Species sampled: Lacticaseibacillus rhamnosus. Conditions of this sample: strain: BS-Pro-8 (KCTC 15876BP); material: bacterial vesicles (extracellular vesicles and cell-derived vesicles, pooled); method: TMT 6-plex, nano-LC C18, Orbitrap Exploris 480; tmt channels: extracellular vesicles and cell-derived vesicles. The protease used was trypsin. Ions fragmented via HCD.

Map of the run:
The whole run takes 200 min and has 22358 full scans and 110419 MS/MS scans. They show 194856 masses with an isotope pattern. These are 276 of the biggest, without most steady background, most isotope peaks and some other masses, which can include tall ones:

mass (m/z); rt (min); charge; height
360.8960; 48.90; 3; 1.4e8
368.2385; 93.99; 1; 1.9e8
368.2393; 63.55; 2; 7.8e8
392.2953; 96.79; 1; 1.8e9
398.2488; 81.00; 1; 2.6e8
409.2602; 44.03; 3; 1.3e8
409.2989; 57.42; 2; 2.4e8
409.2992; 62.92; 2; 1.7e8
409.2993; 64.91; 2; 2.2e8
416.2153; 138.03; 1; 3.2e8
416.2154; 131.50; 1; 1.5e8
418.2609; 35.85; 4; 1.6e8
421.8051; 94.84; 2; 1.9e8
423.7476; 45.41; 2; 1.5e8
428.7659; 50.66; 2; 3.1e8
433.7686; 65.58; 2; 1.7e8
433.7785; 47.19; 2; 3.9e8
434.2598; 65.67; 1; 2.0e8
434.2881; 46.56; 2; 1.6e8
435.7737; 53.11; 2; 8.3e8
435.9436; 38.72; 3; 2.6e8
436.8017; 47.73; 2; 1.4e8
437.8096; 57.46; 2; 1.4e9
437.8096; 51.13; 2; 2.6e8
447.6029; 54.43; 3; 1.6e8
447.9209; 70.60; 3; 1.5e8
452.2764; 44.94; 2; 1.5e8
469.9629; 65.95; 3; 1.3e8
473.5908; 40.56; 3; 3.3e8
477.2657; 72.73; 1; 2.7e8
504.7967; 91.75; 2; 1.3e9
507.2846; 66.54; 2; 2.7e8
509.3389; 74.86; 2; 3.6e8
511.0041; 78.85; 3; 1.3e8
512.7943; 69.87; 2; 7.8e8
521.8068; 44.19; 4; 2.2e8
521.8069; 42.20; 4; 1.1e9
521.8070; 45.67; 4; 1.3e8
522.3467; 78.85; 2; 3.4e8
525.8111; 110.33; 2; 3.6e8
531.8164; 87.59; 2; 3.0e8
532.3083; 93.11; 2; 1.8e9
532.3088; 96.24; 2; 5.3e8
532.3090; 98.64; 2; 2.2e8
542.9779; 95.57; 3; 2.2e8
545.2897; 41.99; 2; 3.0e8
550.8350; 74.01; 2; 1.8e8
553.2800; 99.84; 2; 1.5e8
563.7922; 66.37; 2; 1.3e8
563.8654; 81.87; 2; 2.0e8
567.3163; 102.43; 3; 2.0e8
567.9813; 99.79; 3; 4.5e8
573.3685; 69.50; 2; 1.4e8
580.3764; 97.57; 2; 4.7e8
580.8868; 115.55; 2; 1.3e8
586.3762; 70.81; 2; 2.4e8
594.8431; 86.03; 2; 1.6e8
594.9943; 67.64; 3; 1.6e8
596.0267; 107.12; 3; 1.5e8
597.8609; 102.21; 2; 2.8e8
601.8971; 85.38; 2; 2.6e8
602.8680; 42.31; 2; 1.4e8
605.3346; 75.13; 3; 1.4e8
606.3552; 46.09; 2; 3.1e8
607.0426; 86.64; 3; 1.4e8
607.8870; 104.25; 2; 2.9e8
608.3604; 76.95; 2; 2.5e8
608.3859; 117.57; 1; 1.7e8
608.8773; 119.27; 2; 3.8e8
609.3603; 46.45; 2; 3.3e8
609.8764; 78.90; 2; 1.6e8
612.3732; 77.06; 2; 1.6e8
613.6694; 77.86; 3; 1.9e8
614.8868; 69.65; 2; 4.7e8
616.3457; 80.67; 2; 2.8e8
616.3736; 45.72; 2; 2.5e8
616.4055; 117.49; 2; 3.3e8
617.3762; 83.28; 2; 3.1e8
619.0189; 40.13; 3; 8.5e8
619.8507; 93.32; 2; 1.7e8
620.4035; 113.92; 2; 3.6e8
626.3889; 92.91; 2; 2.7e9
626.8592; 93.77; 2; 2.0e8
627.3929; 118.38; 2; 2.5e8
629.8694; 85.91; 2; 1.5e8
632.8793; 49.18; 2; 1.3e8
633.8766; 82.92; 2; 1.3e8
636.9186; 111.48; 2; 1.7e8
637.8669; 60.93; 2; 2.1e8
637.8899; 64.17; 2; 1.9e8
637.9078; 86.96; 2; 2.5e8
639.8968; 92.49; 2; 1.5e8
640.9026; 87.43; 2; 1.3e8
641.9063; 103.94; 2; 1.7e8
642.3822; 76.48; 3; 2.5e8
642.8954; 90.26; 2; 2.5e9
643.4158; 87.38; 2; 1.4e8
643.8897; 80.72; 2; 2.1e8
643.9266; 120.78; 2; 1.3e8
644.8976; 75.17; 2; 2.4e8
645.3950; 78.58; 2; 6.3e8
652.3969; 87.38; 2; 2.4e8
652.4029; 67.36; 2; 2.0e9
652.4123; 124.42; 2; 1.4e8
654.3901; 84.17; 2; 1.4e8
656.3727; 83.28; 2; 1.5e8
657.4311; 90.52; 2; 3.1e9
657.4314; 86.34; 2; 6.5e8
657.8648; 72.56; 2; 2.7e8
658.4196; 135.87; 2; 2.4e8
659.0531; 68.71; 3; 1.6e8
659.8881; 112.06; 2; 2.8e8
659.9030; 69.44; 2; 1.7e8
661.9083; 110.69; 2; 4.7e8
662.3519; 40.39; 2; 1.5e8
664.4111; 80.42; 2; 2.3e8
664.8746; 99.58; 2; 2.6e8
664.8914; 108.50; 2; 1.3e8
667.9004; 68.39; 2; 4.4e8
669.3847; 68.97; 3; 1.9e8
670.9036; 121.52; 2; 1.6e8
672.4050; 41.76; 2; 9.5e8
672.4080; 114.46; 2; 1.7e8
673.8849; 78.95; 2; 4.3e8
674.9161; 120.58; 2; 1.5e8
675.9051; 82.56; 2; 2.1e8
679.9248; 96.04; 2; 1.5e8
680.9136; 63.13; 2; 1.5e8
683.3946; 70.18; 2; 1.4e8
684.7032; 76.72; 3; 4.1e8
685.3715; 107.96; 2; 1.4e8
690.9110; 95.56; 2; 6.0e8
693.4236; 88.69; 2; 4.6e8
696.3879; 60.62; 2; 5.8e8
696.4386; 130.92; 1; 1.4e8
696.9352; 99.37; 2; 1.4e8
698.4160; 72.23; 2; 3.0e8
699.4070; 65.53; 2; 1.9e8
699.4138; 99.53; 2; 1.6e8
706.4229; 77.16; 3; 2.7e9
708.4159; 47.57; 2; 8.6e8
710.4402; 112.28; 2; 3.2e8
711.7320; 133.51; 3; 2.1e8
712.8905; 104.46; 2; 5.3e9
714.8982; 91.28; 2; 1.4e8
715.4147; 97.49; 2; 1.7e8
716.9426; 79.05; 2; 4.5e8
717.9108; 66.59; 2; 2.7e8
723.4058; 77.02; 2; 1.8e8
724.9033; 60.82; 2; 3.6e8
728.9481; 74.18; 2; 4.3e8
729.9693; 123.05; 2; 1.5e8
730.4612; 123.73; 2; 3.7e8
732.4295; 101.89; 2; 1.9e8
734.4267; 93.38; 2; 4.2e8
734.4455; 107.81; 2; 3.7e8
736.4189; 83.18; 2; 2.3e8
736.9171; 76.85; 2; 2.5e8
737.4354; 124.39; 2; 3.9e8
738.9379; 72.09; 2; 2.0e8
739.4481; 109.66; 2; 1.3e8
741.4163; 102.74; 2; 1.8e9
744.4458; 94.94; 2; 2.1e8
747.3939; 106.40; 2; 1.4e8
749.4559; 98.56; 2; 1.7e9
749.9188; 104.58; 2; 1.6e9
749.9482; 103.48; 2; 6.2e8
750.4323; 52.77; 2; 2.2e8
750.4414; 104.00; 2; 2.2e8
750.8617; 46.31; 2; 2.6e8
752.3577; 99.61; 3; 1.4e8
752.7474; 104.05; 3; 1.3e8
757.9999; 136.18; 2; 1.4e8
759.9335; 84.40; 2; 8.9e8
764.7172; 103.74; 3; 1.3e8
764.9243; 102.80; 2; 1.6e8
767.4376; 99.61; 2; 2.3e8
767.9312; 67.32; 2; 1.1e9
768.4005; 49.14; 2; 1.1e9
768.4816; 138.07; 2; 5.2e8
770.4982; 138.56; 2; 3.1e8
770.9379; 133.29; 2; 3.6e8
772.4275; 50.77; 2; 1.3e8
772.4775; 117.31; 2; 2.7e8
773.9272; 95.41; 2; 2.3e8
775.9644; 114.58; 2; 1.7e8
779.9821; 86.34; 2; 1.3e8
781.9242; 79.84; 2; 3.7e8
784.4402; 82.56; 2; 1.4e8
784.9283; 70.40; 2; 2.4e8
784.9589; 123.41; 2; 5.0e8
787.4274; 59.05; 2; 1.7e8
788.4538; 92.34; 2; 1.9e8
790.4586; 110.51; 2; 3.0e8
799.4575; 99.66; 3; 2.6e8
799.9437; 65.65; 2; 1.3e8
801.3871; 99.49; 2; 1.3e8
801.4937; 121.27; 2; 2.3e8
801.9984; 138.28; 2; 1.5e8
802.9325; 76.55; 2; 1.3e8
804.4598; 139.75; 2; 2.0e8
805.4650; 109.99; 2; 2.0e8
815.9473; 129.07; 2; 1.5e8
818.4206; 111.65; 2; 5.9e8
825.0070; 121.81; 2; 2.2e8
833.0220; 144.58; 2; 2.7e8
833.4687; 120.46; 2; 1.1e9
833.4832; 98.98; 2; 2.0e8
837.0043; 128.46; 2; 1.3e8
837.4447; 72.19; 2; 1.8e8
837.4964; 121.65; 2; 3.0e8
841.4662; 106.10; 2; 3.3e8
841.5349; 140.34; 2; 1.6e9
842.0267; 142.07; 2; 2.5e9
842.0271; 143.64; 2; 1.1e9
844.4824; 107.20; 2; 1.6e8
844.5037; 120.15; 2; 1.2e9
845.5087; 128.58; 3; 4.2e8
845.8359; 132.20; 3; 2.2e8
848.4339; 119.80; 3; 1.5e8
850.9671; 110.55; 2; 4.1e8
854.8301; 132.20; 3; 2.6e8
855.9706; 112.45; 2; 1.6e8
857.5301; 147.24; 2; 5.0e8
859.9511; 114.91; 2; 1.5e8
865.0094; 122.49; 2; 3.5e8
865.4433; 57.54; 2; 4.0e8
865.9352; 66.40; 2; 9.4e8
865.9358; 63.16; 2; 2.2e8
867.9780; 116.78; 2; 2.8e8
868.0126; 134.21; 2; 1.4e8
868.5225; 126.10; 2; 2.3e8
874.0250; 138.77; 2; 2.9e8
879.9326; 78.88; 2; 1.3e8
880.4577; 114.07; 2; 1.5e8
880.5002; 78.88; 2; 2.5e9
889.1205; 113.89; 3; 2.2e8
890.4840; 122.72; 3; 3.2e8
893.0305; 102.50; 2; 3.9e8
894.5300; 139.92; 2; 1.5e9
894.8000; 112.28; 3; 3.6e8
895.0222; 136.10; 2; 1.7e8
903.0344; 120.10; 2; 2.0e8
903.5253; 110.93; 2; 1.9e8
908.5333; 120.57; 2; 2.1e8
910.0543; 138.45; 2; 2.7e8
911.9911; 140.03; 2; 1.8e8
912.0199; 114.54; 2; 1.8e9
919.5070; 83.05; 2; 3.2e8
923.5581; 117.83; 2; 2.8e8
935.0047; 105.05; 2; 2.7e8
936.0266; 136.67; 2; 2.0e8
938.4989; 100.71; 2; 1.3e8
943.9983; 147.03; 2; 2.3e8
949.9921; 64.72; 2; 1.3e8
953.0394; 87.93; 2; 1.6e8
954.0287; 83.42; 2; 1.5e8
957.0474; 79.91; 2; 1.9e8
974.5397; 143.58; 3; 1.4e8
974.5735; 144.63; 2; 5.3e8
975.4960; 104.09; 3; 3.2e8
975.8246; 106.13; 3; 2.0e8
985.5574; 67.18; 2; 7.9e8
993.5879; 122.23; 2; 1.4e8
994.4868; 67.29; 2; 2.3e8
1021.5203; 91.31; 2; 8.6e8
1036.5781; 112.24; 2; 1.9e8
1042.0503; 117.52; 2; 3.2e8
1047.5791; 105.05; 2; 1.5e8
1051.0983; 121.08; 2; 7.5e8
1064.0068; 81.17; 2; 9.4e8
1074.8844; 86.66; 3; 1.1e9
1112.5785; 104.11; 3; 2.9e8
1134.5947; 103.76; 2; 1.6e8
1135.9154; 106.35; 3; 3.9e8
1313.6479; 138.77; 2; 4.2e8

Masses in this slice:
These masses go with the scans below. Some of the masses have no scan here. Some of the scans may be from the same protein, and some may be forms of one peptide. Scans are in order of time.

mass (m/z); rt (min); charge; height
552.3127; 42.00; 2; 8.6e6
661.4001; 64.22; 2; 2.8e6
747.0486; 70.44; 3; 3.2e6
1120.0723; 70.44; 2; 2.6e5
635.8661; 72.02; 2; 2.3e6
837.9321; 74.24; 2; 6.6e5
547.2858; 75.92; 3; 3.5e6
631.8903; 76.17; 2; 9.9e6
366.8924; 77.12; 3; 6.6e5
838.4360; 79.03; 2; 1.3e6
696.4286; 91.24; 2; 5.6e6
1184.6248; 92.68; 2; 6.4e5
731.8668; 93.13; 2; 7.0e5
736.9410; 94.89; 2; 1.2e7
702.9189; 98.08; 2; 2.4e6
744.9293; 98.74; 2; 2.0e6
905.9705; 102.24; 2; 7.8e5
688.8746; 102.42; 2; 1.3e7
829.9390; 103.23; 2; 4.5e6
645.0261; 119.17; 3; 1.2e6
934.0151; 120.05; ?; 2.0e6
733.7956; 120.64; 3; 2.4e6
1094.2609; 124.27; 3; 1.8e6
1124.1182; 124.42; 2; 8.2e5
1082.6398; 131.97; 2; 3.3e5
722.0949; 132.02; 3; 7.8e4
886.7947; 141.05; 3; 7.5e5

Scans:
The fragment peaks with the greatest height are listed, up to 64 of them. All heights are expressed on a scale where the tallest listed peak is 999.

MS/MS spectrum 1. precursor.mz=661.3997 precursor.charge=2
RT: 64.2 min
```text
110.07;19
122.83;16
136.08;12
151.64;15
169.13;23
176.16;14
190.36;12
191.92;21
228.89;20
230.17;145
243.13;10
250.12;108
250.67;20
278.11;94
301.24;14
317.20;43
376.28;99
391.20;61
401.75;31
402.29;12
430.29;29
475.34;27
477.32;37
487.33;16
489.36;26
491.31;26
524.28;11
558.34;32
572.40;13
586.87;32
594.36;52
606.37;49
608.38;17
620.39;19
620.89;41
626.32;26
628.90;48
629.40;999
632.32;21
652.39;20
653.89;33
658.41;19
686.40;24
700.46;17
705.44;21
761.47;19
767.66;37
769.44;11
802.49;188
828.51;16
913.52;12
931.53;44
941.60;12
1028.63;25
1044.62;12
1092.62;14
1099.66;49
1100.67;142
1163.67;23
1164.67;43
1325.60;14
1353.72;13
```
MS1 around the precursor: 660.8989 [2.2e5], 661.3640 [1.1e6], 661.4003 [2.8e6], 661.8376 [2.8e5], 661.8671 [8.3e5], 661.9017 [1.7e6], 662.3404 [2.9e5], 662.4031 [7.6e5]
First choice: [+229.1629]-SLQQM[+15.9949]LK[+229.1629]
Confidence: fairly confident
Could also be: none found
Protein: PDZ domain-containing protein (E6L36_07700, A0AB74IGF6)
Ion assignments: 376.28 y1, 489.36 y2, 317.20 b1, 430.29 b2, 558.34 b3, 686.40 b4, 572.40 y3-64, 700.46 y4-64, 828.51 y5-64, 941.60 y6-64, 769.44 b5-64, 402.29 a2, 658.41 a4, 629.40 parent-64(2+), 652.39 parent-18(2+), 230.17 cleaved tag

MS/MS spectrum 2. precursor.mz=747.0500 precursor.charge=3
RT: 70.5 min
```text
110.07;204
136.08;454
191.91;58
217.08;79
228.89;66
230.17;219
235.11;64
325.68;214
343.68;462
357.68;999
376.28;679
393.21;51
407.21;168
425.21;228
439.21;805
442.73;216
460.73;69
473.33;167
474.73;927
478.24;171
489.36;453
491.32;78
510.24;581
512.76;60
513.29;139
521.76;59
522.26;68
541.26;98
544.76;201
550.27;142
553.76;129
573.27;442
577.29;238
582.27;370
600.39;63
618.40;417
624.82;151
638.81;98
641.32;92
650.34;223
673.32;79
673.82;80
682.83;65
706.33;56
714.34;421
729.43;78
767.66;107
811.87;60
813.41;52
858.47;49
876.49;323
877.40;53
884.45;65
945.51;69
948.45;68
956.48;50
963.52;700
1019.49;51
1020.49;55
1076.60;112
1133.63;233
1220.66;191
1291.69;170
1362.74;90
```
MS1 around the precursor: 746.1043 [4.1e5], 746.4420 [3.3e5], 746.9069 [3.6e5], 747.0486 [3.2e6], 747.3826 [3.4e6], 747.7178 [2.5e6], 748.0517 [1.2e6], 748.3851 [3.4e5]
First choice: [+229.1629]-M[+15.9949]AEHYAASGLSEEEIK[+229.1629]
Confidence: confident
Could also be: none found
Protein: 5-bromo-4-chloroindolyl phosphate hydrolysis family protein (E6L36_08235, A0A508Z3Q0)
Ion assignments: 376.28 y1, 489.36 y2, 618.40 y3, 876.49 y5, 963.52 y6, 1076.60 y7, 1133.63 y8, 1220.66 y9, 1291.69 y10, 1362.74 y11, 577.29 b3, 714.34 b4, 357.68 b4(2+), 877.40 b5, 439.21 b5(2+), 948.45 b6, 474.73 b6(2+), 1019.49 b7, 510.24 b7(2+), 553.76 b8(2+), 582.27 b9(2+), 638.81 b10(2+), 600.39 y3-18, 729.43 y4-18, 858.47 y5-18, 945.51 y6-18, 513.29 b3-64, 650.34 b4-64, 813.41 b5-64, 884.45 b6-64, 544.76 b8-18(2+), 573.27 b9-18(2+), 673.32 b11-18(2+), 217.08 internal SE, 235.11 internal YA, 110.07 imm H, 136.08 imm Y, 230.17 cleaved tag, 673.82 b11-18(2+) M+1, 1020.49 b7 M+1

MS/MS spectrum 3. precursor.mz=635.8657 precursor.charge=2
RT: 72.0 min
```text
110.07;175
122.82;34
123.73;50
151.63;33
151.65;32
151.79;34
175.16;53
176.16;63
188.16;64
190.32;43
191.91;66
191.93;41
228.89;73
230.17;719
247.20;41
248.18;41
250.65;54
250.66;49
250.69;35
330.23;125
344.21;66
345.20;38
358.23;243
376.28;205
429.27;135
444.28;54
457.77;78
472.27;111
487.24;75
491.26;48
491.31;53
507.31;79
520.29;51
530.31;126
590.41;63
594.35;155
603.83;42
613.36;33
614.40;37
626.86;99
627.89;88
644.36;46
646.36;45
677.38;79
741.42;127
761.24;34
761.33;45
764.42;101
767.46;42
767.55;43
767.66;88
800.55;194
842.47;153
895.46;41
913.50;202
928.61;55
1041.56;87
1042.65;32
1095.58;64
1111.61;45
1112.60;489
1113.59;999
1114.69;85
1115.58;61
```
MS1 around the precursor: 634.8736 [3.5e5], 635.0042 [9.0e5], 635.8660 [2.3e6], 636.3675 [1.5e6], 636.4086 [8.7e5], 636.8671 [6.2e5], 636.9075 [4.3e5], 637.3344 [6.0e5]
First choice: [+229.1629]-QATFSMK[+229.1629]
Confidence: confident
Could also be: none found
Protein: PDZ domain-containing protein (E6L36_07700, A0AB74IGF6)
Ion assignments: 376.28 y1, 507.31 y2, 594.35 y3, 741.42 y4, 842.47 y5, 913.50 y6, 358.23 b1, 429.27 b2, 530.31 b3, 677.38 b4, 764.42 b5, 895.46 b6, 330.23 a1, 626.86 parent-18(2+), 230.17 cleaved tag

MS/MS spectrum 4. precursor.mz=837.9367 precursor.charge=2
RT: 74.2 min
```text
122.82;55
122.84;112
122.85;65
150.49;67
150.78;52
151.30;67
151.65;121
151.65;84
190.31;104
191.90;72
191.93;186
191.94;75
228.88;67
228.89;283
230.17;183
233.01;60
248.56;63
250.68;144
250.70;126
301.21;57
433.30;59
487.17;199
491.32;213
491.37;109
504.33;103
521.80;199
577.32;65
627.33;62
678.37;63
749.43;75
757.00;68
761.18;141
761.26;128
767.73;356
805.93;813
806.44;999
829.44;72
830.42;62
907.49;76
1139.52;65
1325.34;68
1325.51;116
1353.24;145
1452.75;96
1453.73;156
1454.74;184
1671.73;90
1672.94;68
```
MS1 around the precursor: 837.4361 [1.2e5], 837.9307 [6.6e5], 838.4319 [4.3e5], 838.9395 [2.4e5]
First choice: [+229.1629]-AFETM[+15.9949]TNMAGK[+229.1629]
Confidence: leaning
Could also be: [+229.1629]-AFETMTNM[+15.9949]AGK[+229.1629] (doubtful)
Protein: 5-bromo-4-chloroindolyl phosphate hydrolysis family protein (E6L36_08235, A0A508Z3Q0)
Ion assignments for the first candidate: 433.30 y2, 504.33 y3, 749.43 y5, 301.21 b1, 577.32 b3, 678.37 b4, 805.93 parent-64(2+), 230.17 cleaved tag, 806.44 parent-64(2+) M+1

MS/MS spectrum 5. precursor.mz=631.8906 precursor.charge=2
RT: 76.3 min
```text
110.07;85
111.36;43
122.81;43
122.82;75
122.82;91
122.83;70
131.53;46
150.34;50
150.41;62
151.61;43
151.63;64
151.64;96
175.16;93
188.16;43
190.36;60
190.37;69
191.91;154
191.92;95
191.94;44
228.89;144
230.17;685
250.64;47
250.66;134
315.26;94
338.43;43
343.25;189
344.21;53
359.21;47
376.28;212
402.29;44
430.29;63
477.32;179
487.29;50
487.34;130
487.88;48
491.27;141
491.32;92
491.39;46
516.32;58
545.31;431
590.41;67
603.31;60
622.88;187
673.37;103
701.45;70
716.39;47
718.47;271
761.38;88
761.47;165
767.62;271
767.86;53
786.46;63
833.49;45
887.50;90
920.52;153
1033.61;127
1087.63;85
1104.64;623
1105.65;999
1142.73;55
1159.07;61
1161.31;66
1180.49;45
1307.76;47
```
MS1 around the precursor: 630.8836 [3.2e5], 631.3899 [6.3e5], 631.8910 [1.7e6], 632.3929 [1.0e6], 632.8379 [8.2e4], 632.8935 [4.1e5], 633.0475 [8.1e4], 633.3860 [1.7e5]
First choice: [+229.1629]-LSDQLTK[+229.1629]
Confidence: confident
Could also be: none found
Protein: PDZ domain-containing protein (E6L36_07700, A0AB74IGF6)
Ion assignments: 376.28 y1, 477.32 y2, 590.41 y3, 718.47 y4, 833.49 y5, 920.52 y6, 343.25 b1, 430.29 b2, 545.31 b3, 673.37 b4, 786.46 b5, 887.50 b6, 701.45 y4-17, 315.26 a1, 402.29 a2, 622.88 parent-18(2+), 230.17 cleaved tag

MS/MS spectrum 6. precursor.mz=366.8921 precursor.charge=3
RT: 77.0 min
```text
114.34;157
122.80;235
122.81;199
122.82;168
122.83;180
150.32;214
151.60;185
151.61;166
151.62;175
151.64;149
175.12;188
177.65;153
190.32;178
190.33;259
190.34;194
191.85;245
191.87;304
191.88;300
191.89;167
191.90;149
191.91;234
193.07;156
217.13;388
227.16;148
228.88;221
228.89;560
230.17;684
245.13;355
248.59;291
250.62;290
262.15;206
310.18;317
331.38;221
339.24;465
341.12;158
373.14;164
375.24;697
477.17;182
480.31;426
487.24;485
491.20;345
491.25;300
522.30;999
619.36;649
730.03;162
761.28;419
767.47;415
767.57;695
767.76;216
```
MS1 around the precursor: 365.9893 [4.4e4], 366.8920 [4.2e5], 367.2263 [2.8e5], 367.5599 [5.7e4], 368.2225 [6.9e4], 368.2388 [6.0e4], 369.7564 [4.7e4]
First choice: [+229.1629]-HLPFISR
Confidence: leaning
Could also be: none found
Protein: Uncharacterized protein (LRLFYP97_01172, A0A6N2Y350), if the peptide is right
Ion assignments: 175.12 y1, 262.15 y2, 375.24 y3, 522.30 y4, 619.36 y5, 310.18 y5(2+), 480.31 b2, 245.13 y2-17, 339.24 a1, 230.17 cleaved tag

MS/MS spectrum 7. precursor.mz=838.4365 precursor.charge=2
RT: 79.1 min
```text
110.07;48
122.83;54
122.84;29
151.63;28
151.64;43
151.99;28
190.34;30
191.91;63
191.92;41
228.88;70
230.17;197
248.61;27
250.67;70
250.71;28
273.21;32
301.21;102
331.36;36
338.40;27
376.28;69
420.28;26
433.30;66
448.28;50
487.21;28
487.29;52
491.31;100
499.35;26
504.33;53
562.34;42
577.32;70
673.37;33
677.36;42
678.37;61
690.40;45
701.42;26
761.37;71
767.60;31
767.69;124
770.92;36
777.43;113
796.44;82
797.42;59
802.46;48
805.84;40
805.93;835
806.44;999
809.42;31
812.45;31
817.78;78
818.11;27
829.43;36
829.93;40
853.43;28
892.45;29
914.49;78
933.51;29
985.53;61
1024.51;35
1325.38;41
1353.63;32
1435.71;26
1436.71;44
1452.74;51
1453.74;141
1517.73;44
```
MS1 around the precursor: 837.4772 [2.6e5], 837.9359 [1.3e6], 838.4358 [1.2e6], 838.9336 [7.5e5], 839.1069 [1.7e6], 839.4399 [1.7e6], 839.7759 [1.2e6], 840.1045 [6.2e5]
First choice: [+229.1629]-AFETMTNM[+15.9949]AGK[+229.1629] isolated at M+1
Confidence: fairly confident
Could also be: none found
Protein: 5-bromo-4-chloroindolyl phosphate hydrolysis family protein (E6L36_08235, A0A508Z3Q0)
Ion assignments: 376.28 y1, 433.30 y2, 504.33 y3, 301.21 b1, 448.28 b2, 577.32 b3, 678.37 b4, 809.42 b5, 1024.51 b7, 802.46 y6-64, 933.51 y7-64, 892.45 b6-18, 273.21 a1, 420.28 a2, 805.93 parent-64(2+), 829.43 parent-17(2+), 230.17 cleaved tag, 806.44 parent-64(2+) M+1, 829.93 parent-17(2+) M+1

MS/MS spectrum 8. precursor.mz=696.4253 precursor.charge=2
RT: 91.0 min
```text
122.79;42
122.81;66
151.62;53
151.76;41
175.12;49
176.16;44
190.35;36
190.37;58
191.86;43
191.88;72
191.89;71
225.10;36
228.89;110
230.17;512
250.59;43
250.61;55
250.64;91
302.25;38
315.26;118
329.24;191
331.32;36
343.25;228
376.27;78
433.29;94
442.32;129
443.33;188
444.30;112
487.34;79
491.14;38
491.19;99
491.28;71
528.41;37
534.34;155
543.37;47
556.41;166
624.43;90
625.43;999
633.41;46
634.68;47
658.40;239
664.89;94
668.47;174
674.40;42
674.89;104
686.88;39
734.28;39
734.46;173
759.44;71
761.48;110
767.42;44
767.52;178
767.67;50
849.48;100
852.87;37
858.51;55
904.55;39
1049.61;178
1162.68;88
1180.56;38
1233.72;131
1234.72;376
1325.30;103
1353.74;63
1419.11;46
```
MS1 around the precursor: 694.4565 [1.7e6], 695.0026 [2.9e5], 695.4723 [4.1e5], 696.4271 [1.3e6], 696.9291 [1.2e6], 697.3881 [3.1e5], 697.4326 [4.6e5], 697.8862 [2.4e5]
First choice: [+229.1629]-ITVDTVTGK[+229.1629]
Confidence: fairly confident
Could also be: none found
Protein: PDZ domain-containing protein (E6L36_07700, A0AB74IGF6)
Ion assignments: 376.27 y1, 433.29 y2, 534.34 y3, 633.41 y4, 734.46 y5, 849.48 y6, 1049.61 y8, 343.25 b1, 444.30 b2, 543.37 b3, 658.40 b4, 759.44 b5, 858.51 b6, 315.26 a1, 230.17 cleaved tag

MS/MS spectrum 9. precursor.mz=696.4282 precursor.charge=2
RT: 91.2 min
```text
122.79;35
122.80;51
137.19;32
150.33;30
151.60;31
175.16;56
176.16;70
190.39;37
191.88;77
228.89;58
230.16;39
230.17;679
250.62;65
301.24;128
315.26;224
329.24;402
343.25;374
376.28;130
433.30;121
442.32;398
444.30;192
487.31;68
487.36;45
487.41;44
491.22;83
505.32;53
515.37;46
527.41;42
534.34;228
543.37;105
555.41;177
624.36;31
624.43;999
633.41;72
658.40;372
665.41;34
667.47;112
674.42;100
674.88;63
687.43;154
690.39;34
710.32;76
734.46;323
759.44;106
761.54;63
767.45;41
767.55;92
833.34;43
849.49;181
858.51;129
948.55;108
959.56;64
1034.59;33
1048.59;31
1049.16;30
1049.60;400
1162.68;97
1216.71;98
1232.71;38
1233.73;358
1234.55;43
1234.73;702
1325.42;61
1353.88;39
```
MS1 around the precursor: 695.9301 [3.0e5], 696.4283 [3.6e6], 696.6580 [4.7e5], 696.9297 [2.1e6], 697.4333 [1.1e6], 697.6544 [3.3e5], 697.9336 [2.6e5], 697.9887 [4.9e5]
Same precursor as scan 8 and at about the same time. Recurring here: that scan's b6, y1, y2, y3, y4, y5, y6 and y8.
First choice: [+229.1629]-ITVDTVTGK[+229.1629]
Confidence: confident
Could also be: none found
Protein: PDZ domain-containing protein (E6L36_07700, A0AB74IGF6)
Ion assignments: 376.28 y1, 433.30 y2, 534.34 y3, 633.41 y4, 734.46 y5, 849.49 y6, 948.55 y7, 1049.60 y8, 343.25 b1, 444.30 b2, 543.37 b3, 658.40 b4, 759.44 b5, 858.51 b6, 959.56 b7, 315.26 a1, 515.37 a3, 687.43 parent-18(2+), 230.17 cleaved tag

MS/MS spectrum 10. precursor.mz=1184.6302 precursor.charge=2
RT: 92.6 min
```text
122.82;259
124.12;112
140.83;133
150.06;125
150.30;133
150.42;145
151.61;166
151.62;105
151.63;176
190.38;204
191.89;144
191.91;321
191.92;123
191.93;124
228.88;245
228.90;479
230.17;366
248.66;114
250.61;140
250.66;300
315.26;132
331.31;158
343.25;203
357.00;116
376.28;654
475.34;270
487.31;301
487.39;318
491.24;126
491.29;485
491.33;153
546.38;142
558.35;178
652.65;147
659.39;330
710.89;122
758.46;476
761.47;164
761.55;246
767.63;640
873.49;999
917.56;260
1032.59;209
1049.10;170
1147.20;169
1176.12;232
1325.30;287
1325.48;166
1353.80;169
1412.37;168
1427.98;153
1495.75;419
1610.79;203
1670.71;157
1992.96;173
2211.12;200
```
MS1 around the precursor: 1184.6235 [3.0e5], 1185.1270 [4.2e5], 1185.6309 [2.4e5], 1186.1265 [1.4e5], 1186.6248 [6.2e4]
First choice: [+229.1629]-IGSATVN[+0.9840]GQYDDATQAAVK[+229.1629]
Confidence: confident
Could also be: none found
Protein: PDZ domain-containing protein (E6L36_07700, A0AB74IGF6)
Ion assignments: 376.28 y1, 475.34 y2, 546.38 y3, 917.56 y7, 1032.59 y8, 1495.75 y12, 1610.79 y13, 343.25 b1, 487.31 b3, 558.35 b4, 659.39 b5, 758.46 b6, 873.49 b7, 1992.96 b18, 315.26 a1, 1176.12 parent-17(2+), 230.17 cleaved tag

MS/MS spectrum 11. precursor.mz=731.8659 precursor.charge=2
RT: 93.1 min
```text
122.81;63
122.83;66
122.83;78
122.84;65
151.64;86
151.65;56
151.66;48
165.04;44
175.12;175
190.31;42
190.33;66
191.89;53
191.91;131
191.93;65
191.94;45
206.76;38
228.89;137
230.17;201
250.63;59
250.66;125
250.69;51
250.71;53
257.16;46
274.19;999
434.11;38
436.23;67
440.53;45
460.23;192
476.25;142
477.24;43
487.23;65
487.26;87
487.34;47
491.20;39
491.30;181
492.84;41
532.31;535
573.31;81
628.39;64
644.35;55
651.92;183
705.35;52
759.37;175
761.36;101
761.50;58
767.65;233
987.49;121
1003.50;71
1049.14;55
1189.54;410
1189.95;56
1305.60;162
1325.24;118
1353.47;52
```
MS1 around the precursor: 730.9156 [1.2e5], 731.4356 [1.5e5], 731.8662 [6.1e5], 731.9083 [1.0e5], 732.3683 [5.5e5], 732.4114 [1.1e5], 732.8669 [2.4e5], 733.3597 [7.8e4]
First choice: [+229.1629]-DDLADLDSDVR
Confidence: confident
Could also be: none found
Protein: 5-bromo-4-chloroindolyl phosphate hydrolysis family protein (E6L36_08235, A0A508Z3Q0)
Ion assignments: 175.12 y1, 274.19 y2, 476.25 y4, 1003.50 y9, 460.23 b2, 573.31 b3, 644.35 b4, 759.37 b5, 987.49 b7, 1189.54 b9, 257.16 y2-17, 230.17 cleaved tag

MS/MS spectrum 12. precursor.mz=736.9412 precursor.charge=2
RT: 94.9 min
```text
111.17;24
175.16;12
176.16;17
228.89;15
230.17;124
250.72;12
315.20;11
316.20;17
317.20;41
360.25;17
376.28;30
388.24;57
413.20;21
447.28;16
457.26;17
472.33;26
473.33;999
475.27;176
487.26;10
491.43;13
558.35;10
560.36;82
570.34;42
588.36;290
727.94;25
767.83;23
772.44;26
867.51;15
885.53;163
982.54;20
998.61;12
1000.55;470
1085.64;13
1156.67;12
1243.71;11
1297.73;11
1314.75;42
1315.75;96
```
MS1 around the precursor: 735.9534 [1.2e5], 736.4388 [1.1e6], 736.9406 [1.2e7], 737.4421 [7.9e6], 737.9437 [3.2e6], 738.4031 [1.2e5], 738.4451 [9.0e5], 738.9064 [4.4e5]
First choice: [+229.1629]-SASLPSLDPK[+229.1629]
Confidence: confident
Could also be: none found
Protein: 5-bromo-4-chloroindolyl phosphate hydrolysis family protein (E6L36_08235, A0A508Z3Q0)
Ion assignments: 376.28 y1, 473.33 y2, 998.61 y7, 1085.64 y8, 1156.67 y9, 317.20 b1, 388.24 b2, 475.27 b3, 588.36 b4, 772.44 b6, 885.53 b7, 1000.55 b8, 457.26 b3-18, 570.34 b4-18, 867.51 b7-18, 982.54 b8-18, 360.25 a2, 447.28 a3, 560.36 a4, 727.94 parent-18(2+), 413.20 internal PSLD, 230.17 cleaved tag

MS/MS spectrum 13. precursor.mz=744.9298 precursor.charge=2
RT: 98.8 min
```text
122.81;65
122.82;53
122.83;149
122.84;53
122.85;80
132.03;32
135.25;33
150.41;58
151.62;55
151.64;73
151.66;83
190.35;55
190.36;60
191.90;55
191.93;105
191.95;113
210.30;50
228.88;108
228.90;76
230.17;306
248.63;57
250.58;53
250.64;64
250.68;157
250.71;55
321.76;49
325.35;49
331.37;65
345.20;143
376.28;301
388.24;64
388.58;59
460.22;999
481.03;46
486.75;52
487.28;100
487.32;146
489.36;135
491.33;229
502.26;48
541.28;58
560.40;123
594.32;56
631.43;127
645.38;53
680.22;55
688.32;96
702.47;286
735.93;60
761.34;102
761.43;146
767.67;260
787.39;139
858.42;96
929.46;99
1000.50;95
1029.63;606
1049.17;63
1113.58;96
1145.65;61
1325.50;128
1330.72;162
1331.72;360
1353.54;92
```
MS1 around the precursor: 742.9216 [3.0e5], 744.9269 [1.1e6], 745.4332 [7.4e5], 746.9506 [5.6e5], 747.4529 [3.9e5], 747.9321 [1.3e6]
First choice: [+229.1629]-DDPMVAAAIK[+229.1629]
Confidence: confident
Could also be: none found
Protein: PDZ domain-containing protein (E6L36_07700, A0AB74IGF6)
Ion assignments: 376.28 y1, 489.36 y2, 560.40 y3, 631.43 y4, 702.47 y5, 1029.63 y8, 345.20 b1, 460.22 b2, 688.32 b4, 787.39 b5, 858.42 b6, 929.46 b7, 1000.50 b8, 1113.58 b9, 541.28 internal PMVAAA, 230.17 cleaved tag

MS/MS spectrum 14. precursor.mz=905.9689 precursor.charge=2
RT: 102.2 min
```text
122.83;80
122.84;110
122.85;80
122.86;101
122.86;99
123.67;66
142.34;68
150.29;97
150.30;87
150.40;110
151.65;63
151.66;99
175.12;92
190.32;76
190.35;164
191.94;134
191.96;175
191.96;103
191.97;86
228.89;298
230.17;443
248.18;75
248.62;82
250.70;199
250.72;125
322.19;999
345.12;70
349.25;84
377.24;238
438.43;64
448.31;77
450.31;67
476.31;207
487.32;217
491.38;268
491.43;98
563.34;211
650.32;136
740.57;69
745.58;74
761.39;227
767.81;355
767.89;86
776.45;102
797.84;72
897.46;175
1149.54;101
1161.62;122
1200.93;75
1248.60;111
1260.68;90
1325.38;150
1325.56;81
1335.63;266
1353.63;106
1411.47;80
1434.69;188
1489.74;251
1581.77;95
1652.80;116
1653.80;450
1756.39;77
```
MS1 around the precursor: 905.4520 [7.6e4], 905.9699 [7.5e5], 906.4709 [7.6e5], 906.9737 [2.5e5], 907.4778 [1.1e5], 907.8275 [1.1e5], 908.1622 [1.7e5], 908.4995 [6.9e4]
First choice: [+229.1629]-FVSVNQQEVNDFR
Confidence: confident
Could also be: none found
Protein: PTS mannose/fructose/sorbose transporter subunit IIB (E6L36_12760, A0A508YVK2)
Ion assignments: 175.12 y1, 322.19 y2, 650.32 y5, 1149.54 y9, 1248.60 y10, 1335.63 y11, 1434.69 y12, 377.24 b1, 476.31 b2, 563.34 b3, 776.45 b5, 1161.62 b8, 1260.68 b9, 1489.74 b11, 349.25 a1, 448.31 a2, 230.17 cleaved tag

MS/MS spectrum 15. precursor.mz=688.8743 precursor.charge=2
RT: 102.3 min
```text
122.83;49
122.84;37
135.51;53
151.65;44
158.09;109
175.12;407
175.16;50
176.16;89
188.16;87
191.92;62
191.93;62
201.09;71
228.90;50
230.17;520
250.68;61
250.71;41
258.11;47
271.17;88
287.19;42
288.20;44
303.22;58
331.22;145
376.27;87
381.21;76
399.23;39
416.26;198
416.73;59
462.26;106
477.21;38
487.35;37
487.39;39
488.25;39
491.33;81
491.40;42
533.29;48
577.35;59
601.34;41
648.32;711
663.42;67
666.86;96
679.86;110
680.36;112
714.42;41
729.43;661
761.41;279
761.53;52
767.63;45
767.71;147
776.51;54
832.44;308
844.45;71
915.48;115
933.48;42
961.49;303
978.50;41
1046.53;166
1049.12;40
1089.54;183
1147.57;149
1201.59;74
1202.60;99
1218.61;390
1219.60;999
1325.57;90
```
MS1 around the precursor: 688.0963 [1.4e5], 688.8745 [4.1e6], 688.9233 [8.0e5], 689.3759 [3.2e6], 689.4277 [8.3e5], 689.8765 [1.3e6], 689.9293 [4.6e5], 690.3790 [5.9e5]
First choice: [+229.1629]-TMADLAEQIR
Confidence: confident
Could also be: none found
Protein: 5-bromo-4-chloroindolyl phosphate hydrolysis family protein (E6L36_08235, A0A508Z3Q0)
Ion assignments: 175.12 y1, 288.20 y2, 416.26 y3, 729.43 y6, 844.45 y7, 915.48 y8, 1046.53 y9, 331.22 b1, 462.26 b2, 533.29 b3, 648.32 b4, 761.41 b5, 832.44 b6, 961.49 b7, 1089.54 b8, 158.09 y1-17, 271.17 y2-17, 399.23 y3-17, 303.22 a1, 933.48 a7, 679.86 parent-18(2+), 680.36 parent-17(2+), 201.09 internal AE, 258.11 internal EQ, 230.17 cleaved tag
Probably mixed in: [+229.1629]-EELISSIK[+229.1629] (2+, m/z 688.92): 376.27 y1, 488.25 b2, 601.34 b3, 663.42 y4, 714.42 b4, 776.51 y5

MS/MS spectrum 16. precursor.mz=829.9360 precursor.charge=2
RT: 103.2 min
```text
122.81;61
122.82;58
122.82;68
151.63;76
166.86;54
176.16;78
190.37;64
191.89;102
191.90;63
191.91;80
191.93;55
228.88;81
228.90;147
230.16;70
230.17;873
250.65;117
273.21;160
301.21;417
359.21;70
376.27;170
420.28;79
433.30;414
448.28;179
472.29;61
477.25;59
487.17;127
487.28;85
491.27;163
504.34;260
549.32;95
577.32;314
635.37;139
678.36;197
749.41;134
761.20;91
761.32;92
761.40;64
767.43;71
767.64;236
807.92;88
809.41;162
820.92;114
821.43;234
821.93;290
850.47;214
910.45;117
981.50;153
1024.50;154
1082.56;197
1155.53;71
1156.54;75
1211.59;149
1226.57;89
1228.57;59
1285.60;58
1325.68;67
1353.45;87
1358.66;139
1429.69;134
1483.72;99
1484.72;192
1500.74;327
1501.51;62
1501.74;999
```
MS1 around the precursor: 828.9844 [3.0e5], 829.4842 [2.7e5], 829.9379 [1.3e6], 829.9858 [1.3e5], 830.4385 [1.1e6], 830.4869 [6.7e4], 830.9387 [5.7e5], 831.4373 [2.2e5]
First choice: [+229.1629]-AFETMTNMAGK[+229.1629]
Confidence: confident
Could also be: none found
Protein: 5-bromo-4-chloroindolyl phosphate hydrolysis family protein (E6L36_08235, A0A508Z3Q0)
Ion assignments: 376.27 y1, 433.30 y2, 504.34 y3, 635.37 y4, 749.41 y5, 850.47 y6, 981.50 y7, 1082.56 y8, 1211.59 y9, 1358.66 y10, 301.21 b1, 448.28 b2, 577.32 b3, 678.36 b4, 809.41 b5, 910.45 b6, 1024.50 b7, 1155.53 b8, 1226.57 b9, 273.21 a1, 420.28 a2, 549.32 a3, 820.92 parent-18(2+), 821.43 parent-17(2+), 230.17 cleaved tag, 821.93 parent-17(2+) M+1, 1156.54 b8 M+1

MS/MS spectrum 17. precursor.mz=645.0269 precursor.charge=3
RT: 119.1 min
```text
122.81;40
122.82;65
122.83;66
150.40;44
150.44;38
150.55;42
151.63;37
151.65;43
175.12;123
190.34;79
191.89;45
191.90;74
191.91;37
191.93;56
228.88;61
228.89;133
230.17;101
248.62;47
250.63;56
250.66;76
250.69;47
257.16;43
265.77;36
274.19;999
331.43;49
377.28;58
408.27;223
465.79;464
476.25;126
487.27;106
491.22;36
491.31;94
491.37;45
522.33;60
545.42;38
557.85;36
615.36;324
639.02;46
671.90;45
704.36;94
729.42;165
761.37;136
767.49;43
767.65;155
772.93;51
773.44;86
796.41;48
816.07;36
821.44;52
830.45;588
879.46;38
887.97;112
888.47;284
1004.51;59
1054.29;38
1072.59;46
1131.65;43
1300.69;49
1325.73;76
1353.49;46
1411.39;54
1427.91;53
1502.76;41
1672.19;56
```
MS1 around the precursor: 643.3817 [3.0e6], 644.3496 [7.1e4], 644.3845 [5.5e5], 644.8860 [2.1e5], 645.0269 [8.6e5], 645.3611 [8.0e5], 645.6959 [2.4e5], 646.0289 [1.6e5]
Compared with scan 11, the neutral mass is about 470.34 Da heavier. Recurring here: that scan's y1, y2 and y4.
First choice: [+229.1629]-IK[+229.1629]DDLADLDSDVR
Confidence: confident
Could also be: none found
Protein: 5-bromo-4-chloroindolyl phosphate hydrolysis family protein (E6L36_08235, A0A508Z3Q0)
Ion assignments: 175.12 y1, 274.19 y2, 476.25 y4, 704.36 y6, 408.27 b3(2+), 465.79 b4(2+), 522.33 b5(2+), 557.85 b6(2+), 615.36 b7(2+), 671.90 b8(2+), 729.42 b9(2+), 772.93 b10(2+), 830.45 b11(2+), 257.16 y2-17, 821.44 b11-18(2+), 639.02 parent-18(3+), 230.17 cleaved tag, 773.44 b10(2+) M+1

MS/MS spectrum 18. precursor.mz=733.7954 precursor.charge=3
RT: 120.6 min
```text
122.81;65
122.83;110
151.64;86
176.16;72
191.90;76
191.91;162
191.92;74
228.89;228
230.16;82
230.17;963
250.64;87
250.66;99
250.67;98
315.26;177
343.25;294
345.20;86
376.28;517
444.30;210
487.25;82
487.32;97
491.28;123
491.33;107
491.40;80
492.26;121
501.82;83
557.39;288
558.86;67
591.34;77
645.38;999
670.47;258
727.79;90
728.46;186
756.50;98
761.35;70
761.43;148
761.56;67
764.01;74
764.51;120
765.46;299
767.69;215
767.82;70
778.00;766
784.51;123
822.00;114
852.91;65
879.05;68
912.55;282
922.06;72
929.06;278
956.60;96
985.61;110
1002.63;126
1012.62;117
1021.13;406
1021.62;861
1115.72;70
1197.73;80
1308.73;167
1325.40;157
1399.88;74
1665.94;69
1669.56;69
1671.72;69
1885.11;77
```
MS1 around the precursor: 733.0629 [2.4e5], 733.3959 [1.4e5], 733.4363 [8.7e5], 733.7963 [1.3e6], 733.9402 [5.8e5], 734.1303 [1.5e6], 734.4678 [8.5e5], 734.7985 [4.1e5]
First choice: [+229.1629]-ITLINATQLK[+229.1629]PGDK[+229.1629]
Confidence: confident
Could also be: none found
Protein: PDZ domain-containing protein (E6L36_07700, A0AB74IGF6)
Ion assignments: 376.28 y1, 645.38 y4, 1002.63 y5, 501.82 y5(2+), 1115.72 y6, 765.46 y10(2+), 822.00 y11(2+), 929.06 y13(2+), 343.25 b1, 444.30 b2, 557.39 b3, 670.47 b4, 784.51 b5, 956.60 b7, 1197.73 b9, 778.00 b10(2+), 912.55 b13(2+), 985.61 y5-17, 315.26 a1, 727.79 parent-18(3+), 230.17 cleaved tag

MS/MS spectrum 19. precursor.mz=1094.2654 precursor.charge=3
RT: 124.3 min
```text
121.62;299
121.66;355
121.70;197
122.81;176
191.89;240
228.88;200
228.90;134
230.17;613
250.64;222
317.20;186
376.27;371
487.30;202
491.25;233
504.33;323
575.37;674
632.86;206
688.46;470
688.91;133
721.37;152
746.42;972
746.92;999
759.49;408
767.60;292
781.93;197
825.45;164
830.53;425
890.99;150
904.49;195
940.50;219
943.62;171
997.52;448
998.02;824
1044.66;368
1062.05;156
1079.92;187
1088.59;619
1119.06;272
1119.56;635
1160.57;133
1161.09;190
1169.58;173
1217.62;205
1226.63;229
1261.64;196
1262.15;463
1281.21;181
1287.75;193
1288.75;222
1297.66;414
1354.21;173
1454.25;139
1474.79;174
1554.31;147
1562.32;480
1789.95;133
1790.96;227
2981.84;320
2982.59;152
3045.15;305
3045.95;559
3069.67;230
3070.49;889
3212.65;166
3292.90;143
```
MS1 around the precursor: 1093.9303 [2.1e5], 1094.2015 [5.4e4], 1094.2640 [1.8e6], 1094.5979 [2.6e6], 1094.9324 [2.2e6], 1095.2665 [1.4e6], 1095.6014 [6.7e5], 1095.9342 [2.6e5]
First choice: [+229.1629]-SFQEANK[+229.1629]LDASGTADQDTLAALAQK[+229.1629]
Confidence: confident
Could also be: none found
Protein: PDZ domain-containing protein (E6L36_07700, A0AB74IGF6)
Ion assignments: 376.27 y1, 504.33 y2, 575.37 y3, 688.46 y4, 759.49 y5, 830.53 y6, 943.62 y7, 1044.66 y8, 1287.75 y10, 1789.95 y16, 317.20 b1, 721.37 b4, 688.91 b8(2+), 746.42 b9(2+), 781.93 b10(2+), 825.45 b11(2+), 904.49 b13(2+), 997.52 b15(2+), 1119.06 b17(2+), 1169.58 b18(2+), 1261.64 b20(2+), 1474.79 b9-17, 1160.57 b18-18(2+), 1217.62 b19-17(2+), 1088.59 parent-17(3+), 230.17 cleaved tag, 746.92 b9(2+) M+1, 998.02 b15(2+) M+1, 1119.56 b17(2+) M+1, 1262.15 b20(2+) M+1, 1288.75 y10 M+1, 1790.96 y16 M+1

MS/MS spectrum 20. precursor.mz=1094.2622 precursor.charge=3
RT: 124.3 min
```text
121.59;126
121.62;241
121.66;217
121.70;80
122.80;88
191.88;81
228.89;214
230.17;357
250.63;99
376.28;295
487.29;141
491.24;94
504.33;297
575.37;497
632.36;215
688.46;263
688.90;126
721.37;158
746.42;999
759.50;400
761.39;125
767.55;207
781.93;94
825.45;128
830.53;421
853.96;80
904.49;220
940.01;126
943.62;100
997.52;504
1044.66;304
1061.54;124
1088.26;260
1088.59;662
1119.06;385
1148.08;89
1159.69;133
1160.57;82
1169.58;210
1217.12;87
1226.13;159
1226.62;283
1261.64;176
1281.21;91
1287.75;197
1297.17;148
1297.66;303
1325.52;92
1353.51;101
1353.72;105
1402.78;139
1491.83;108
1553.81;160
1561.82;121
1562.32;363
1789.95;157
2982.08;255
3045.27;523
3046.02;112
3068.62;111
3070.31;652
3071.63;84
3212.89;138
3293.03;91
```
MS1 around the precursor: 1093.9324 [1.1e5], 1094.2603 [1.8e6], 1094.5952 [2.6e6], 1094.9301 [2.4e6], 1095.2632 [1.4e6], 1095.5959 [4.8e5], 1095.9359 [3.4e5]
The same precursor as scan 19 and at about the same time. Shared peaks include that scan's y3, y4, y5, y6, y7, y8, y10 and y16.
First choice: [+229.1629]-SFQEANK[+229.1629]LDASGTADQDTLAALAQK[+229.1629]
Confidence: confident
Could also be: none found
Protein: PDZ domain-containing protein (E6L36_07700, A0AB74IGF6)
Ion assignments: 376.28 y1, 504.33 y2, 575.37 y3, 688.46 y4, 759.50 y5, 830.53 y6, 943.62 y7, 1044.66 y8, 1159.69 y9, 1287.75 y10, 1402.78 y11, 1789.95 y16, 721.37 b4, 632.36 b7(2+), 688.90 b8(2+), 1491.83 b9, 746.42 b9(2+), 781.93 b10(2+), 825.45 b11(2+), 853.96 b12(2+), 904.49 b13(2+), 940.01 b14(2+), 997.52 b15(2+), 1061.54 b16(2+), 1119.06 b17(2+), 1169.58 b18(2+), 1226.13 b19(2+), 1261.64 b20(2+), 1297.17 b21(2+), 1353.72 b22(2+), 1160.57 b18-18(2+), 1217.12 b19-18(2+), 1088.26 parent-18(3+), 1088.59 parent-17(3+), 230.17 cleaved tag, 1226.62 b19(2+) M+1, 1297.66 b21(2+) M+1

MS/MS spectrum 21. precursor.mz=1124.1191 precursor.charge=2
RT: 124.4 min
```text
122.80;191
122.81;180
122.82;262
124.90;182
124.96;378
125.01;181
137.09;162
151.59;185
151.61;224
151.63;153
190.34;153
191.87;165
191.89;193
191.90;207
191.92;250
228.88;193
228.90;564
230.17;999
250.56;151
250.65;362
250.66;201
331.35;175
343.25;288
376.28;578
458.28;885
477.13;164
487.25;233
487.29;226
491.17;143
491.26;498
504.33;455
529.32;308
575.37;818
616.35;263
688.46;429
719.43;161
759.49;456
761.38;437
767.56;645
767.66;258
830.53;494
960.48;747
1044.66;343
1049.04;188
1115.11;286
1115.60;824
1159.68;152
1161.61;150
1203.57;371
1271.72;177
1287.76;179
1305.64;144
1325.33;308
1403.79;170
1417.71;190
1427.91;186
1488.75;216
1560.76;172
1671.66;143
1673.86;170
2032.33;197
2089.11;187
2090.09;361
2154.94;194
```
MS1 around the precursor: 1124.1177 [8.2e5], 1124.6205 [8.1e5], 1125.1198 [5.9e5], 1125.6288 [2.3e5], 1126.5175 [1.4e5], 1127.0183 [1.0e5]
Against scan 20, this peptide measures about 1033.54 Da lighter. Recurring here: that scan's y2, y3, y4, y5, y6, y8, y9 and y10. Shifted by that mass: that scan's b9 to 458.28 (b2 here).
First choice: [+229.1629]-LDASGTADQDTLAALAQK[+229.1629]
Confidence: confident
Could also be: none found
Protein: PDZ domain-containing protein (E6L36_07700, A0AB74IGF6)
Ion assignments: 376.28 y1, 504.33 y2, 575.37 y3, 688.46 y4, 759.49 y5, 830.53 y6, 1044.66 y8, 1159.68 y9, 1287.76 y10, 343.25 b1, 458.28 b2, 529.32 b3, 616.35 b4, 960.48 b8, 1203.57 b10, 1417.71 b12, 1488.75 b13, 1115.11 parent-18(2+), 1115.60 parent-17(2+), 230.17 cleaved tag

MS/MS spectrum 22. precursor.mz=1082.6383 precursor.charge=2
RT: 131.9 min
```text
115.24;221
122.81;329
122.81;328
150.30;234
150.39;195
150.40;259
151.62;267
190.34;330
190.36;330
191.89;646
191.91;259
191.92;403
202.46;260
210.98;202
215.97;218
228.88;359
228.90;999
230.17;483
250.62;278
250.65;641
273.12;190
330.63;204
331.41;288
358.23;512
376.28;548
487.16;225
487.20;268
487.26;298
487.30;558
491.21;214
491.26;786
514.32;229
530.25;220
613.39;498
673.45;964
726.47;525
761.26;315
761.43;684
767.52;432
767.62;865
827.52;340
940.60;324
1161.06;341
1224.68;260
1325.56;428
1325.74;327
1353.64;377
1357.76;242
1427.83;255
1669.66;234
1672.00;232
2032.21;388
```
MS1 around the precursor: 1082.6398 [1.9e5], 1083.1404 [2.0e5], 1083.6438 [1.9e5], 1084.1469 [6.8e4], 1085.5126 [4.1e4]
First choice: [+229.1629]-QVGVITISTFSEPTVK[+229.1629]
Confidence: confident
Could also be: none found
Protein: PDZ domain-containing protein (E6L36_07700, A0AB74IGF6)
Ion assignments: 376.28 y1, 673.45 y4, 358.23 b1, 514.32 b3, 613.39 b4, 726.47 b5, 827.52 b6, 940.60 b7, 230.17 cleaved tag

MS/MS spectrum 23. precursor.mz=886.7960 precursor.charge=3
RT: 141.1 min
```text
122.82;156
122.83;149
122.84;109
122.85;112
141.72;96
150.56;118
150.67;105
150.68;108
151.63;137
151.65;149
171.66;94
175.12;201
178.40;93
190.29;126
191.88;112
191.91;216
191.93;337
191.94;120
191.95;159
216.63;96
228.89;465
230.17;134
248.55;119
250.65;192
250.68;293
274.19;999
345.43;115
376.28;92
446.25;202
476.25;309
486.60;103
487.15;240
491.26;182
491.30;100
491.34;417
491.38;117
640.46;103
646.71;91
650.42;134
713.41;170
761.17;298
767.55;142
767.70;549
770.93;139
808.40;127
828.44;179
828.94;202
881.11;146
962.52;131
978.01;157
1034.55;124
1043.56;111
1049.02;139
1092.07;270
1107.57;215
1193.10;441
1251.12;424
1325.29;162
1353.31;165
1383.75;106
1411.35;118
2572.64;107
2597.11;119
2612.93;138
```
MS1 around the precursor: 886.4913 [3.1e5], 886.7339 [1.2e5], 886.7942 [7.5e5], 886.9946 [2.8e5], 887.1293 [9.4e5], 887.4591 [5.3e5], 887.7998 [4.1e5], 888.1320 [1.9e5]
Against scan 17, the neutral mass is about 725.31 Da heavier. Shared peaks include scan 17's y1, y2 and y4. Moved by the same mass, divided by the ion's charge: scan 17's b3(2+) to 770.93 (b9(2+) here), b4(2+) to 828.44 (b10(2+) here), b7(2+) to 978.01 (b13(2+) here), b8(2+) to 1034.55 (b14(2+) here), b9(2+) to 1092.07 (b15(2+) here).
First choice: [+229.1629]-TDYQAFIK[+229.1629]DDLADLDSDVR
Confidence: confident
Could also be: none found
Protein: 5-bromo-4-chloroindolyl phosphate hydrolysis family protein (E6L36_08235, A0A508Z3Q0)
Ion assignments: 175.12 y1, 274.19 y2, 476.25 y4, 446.25 b2, 808.40 b5, 713.41 b8(2+), 770.93 b9(2+), 828.44 b10(2+), 978.01 b13(2+), 1034.55 b14(2+), 1092.07 b15(2+), 1193.10 b17(2+), 881.11 parent-17(3+), 230.17 cleaved tag, 828.94 b10(2+) M+1

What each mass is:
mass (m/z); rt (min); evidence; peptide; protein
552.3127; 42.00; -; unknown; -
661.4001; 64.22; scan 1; [+229.1629]-SLQQM[+15.9949]LK[+229.1629]; PDZ domain-containing protein (A0AB74IGF6)
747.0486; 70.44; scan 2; [+229.1629]-M[+15.9949]AEHYAASGLSEEEIK[+229.1629]; 5-bromo-4-chloroindolyl phosphate hydrolysis family protein (A0A508Z3Q0)
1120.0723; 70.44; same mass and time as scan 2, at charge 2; [+229.1629]-M[+15.9949]AEHYAASGLSEEEIK[+229.1629]; 5-bromo-4-chloroindolyl phosphate hydrolysis family protein (A0A508Z3Q0)
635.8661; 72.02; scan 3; [+229.1629]-QATFSMK[+229.1629]; PDZ domain-containing protein (A0AB74IGF6)
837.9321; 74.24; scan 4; [+229.1629]-AFETM[+15.9949]TNMAGK[+229.1629] (site uncertain); 5-bromo-4-chloroindolyl phosphate hydrolysis family protein (A0A508Z3Q0)
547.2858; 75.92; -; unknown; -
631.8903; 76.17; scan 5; [+229.1629]-LSDQLTK[+229.1629]; PDZ domain-containing protein (A0AB74IGF6)
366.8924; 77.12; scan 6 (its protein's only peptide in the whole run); [+229.1629]-HLPFISR (uncertain); Uncharacterized protein (A0A6N2Y350), if the peptide is right (rests on one peptide)
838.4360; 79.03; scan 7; [+229.1629]-AFETMTNM[+15.9949]AGK[+229.1629] isolated at M+1; 5-bromo-4-chloroindolyl phosphate hydrolysis family protein (A0A508Z3Q0)
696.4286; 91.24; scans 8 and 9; [+229.1629]-ITVDTVTGK[+229.1629]; PDZ domain-containing protein (A0AB74IGF6)
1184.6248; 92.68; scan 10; [+229.1629]-IGSATVN[+0.9840]GQYDDATQAAVK[+229.1629]; PDZ domain-containing protein (A0AB74IGF6)
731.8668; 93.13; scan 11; [+229.1629]-DDLADLDSDVR; 5-bromo-4-chloroindolyl phosphate hydrolysis family protein (A0A508Z3Q0)
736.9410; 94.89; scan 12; [+229.1629]-SASLPSLDPK[+229.1629]; 5-bromo-4-chloroindolyl phosphate hydrolysis family protein (A0A508Z3Q0)
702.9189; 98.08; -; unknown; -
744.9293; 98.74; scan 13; [+229.1629]-DDPMVAAAIK[+229.1629]; PDZ domain-containing protein (A0AB74IGF6)
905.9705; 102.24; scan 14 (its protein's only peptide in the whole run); [+229.1629]-FVSVNQQEVNDFR; PTS mannose/fructose/sorbose transporter subunit IIB (A0A508YVK2) (rests on one peptide)
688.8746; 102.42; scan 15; [+229.1629]-TMADLAEQIR; 5-bromo-4-chloroindolyl phosphate hydrolysis family protein (A0A508Z3Q0)
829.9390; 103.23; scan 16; [+229.1629]-AFETMTNMAGK[+229.1629]; 5-bromo-4-chloroindolyl phosphate hydrolysis family protein (A0A508Z3Q0)
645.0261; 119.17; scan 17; [+229.1629]-IK[+229.1629]DDLADLDSDVR; 5-bromo-4-chloroindolyl phosphate hydrolysis family protein (A0A508Z3Q0)
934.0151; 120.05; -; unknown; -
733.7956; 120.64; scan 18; [+229.1629]-ITLINATQLK[+229.1629]PGDK[+229.1629]; PDZ domain-containing protein (A0AB74IGF6)
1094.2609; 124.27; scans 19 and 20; [+229.1629]-SFQEANK[+229.1629]LDASGTADQDTLAALAQK[+229.1629]; PDZ domain-containing protein (A0AB74IGF6)
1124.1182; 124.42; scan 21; [+229.1629]-LDASGTADQDTLAALAQK[+229.1629]; PDZ domain-containing protein (A0AB74IGF6)
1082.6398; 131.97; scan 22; [+229.1629]-QVGVITISTFSEPTVK[+229.1629]; PDZ domain-containing protein (A0AB74IGF6)
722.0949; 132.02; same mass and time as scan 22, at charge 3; [+229.1629]-QVGVITISTFSEPTVK[+229.1629]; PDZ domain-containing protein (A0AB74IGF6)
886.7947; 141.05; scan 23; [+229.1629]-TDYQAFIK[+229.1629]DDLADLDSDVR; 5-bromo-4-chloroindolyl phosphate hydrolysis family protein (A0A508Z3Q0)

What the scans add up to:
- Scans 1, 3, 5, 8, 9, 10, 13, 18, 19, 20, 21 and 22: 10 peptides of PDZ domain-containing protein (E6L36_07700, A0AB74IGF6). These scans cover residues 169-175, 179-187, 194-209, 368-381, 387-393 and 397-457 of its 461 residues.
- Scans 2, 4, 7, 11, 12, 15, 16, 17 and 23: 7 peptides of 5-bromo-4-chloroindolyl phosphate hydrolysis family protein (E6L36_08235, A0A508Z3Q0). These scans cover residues 55-80, 85-94, 174-184 and 187-205 of its 220 residues.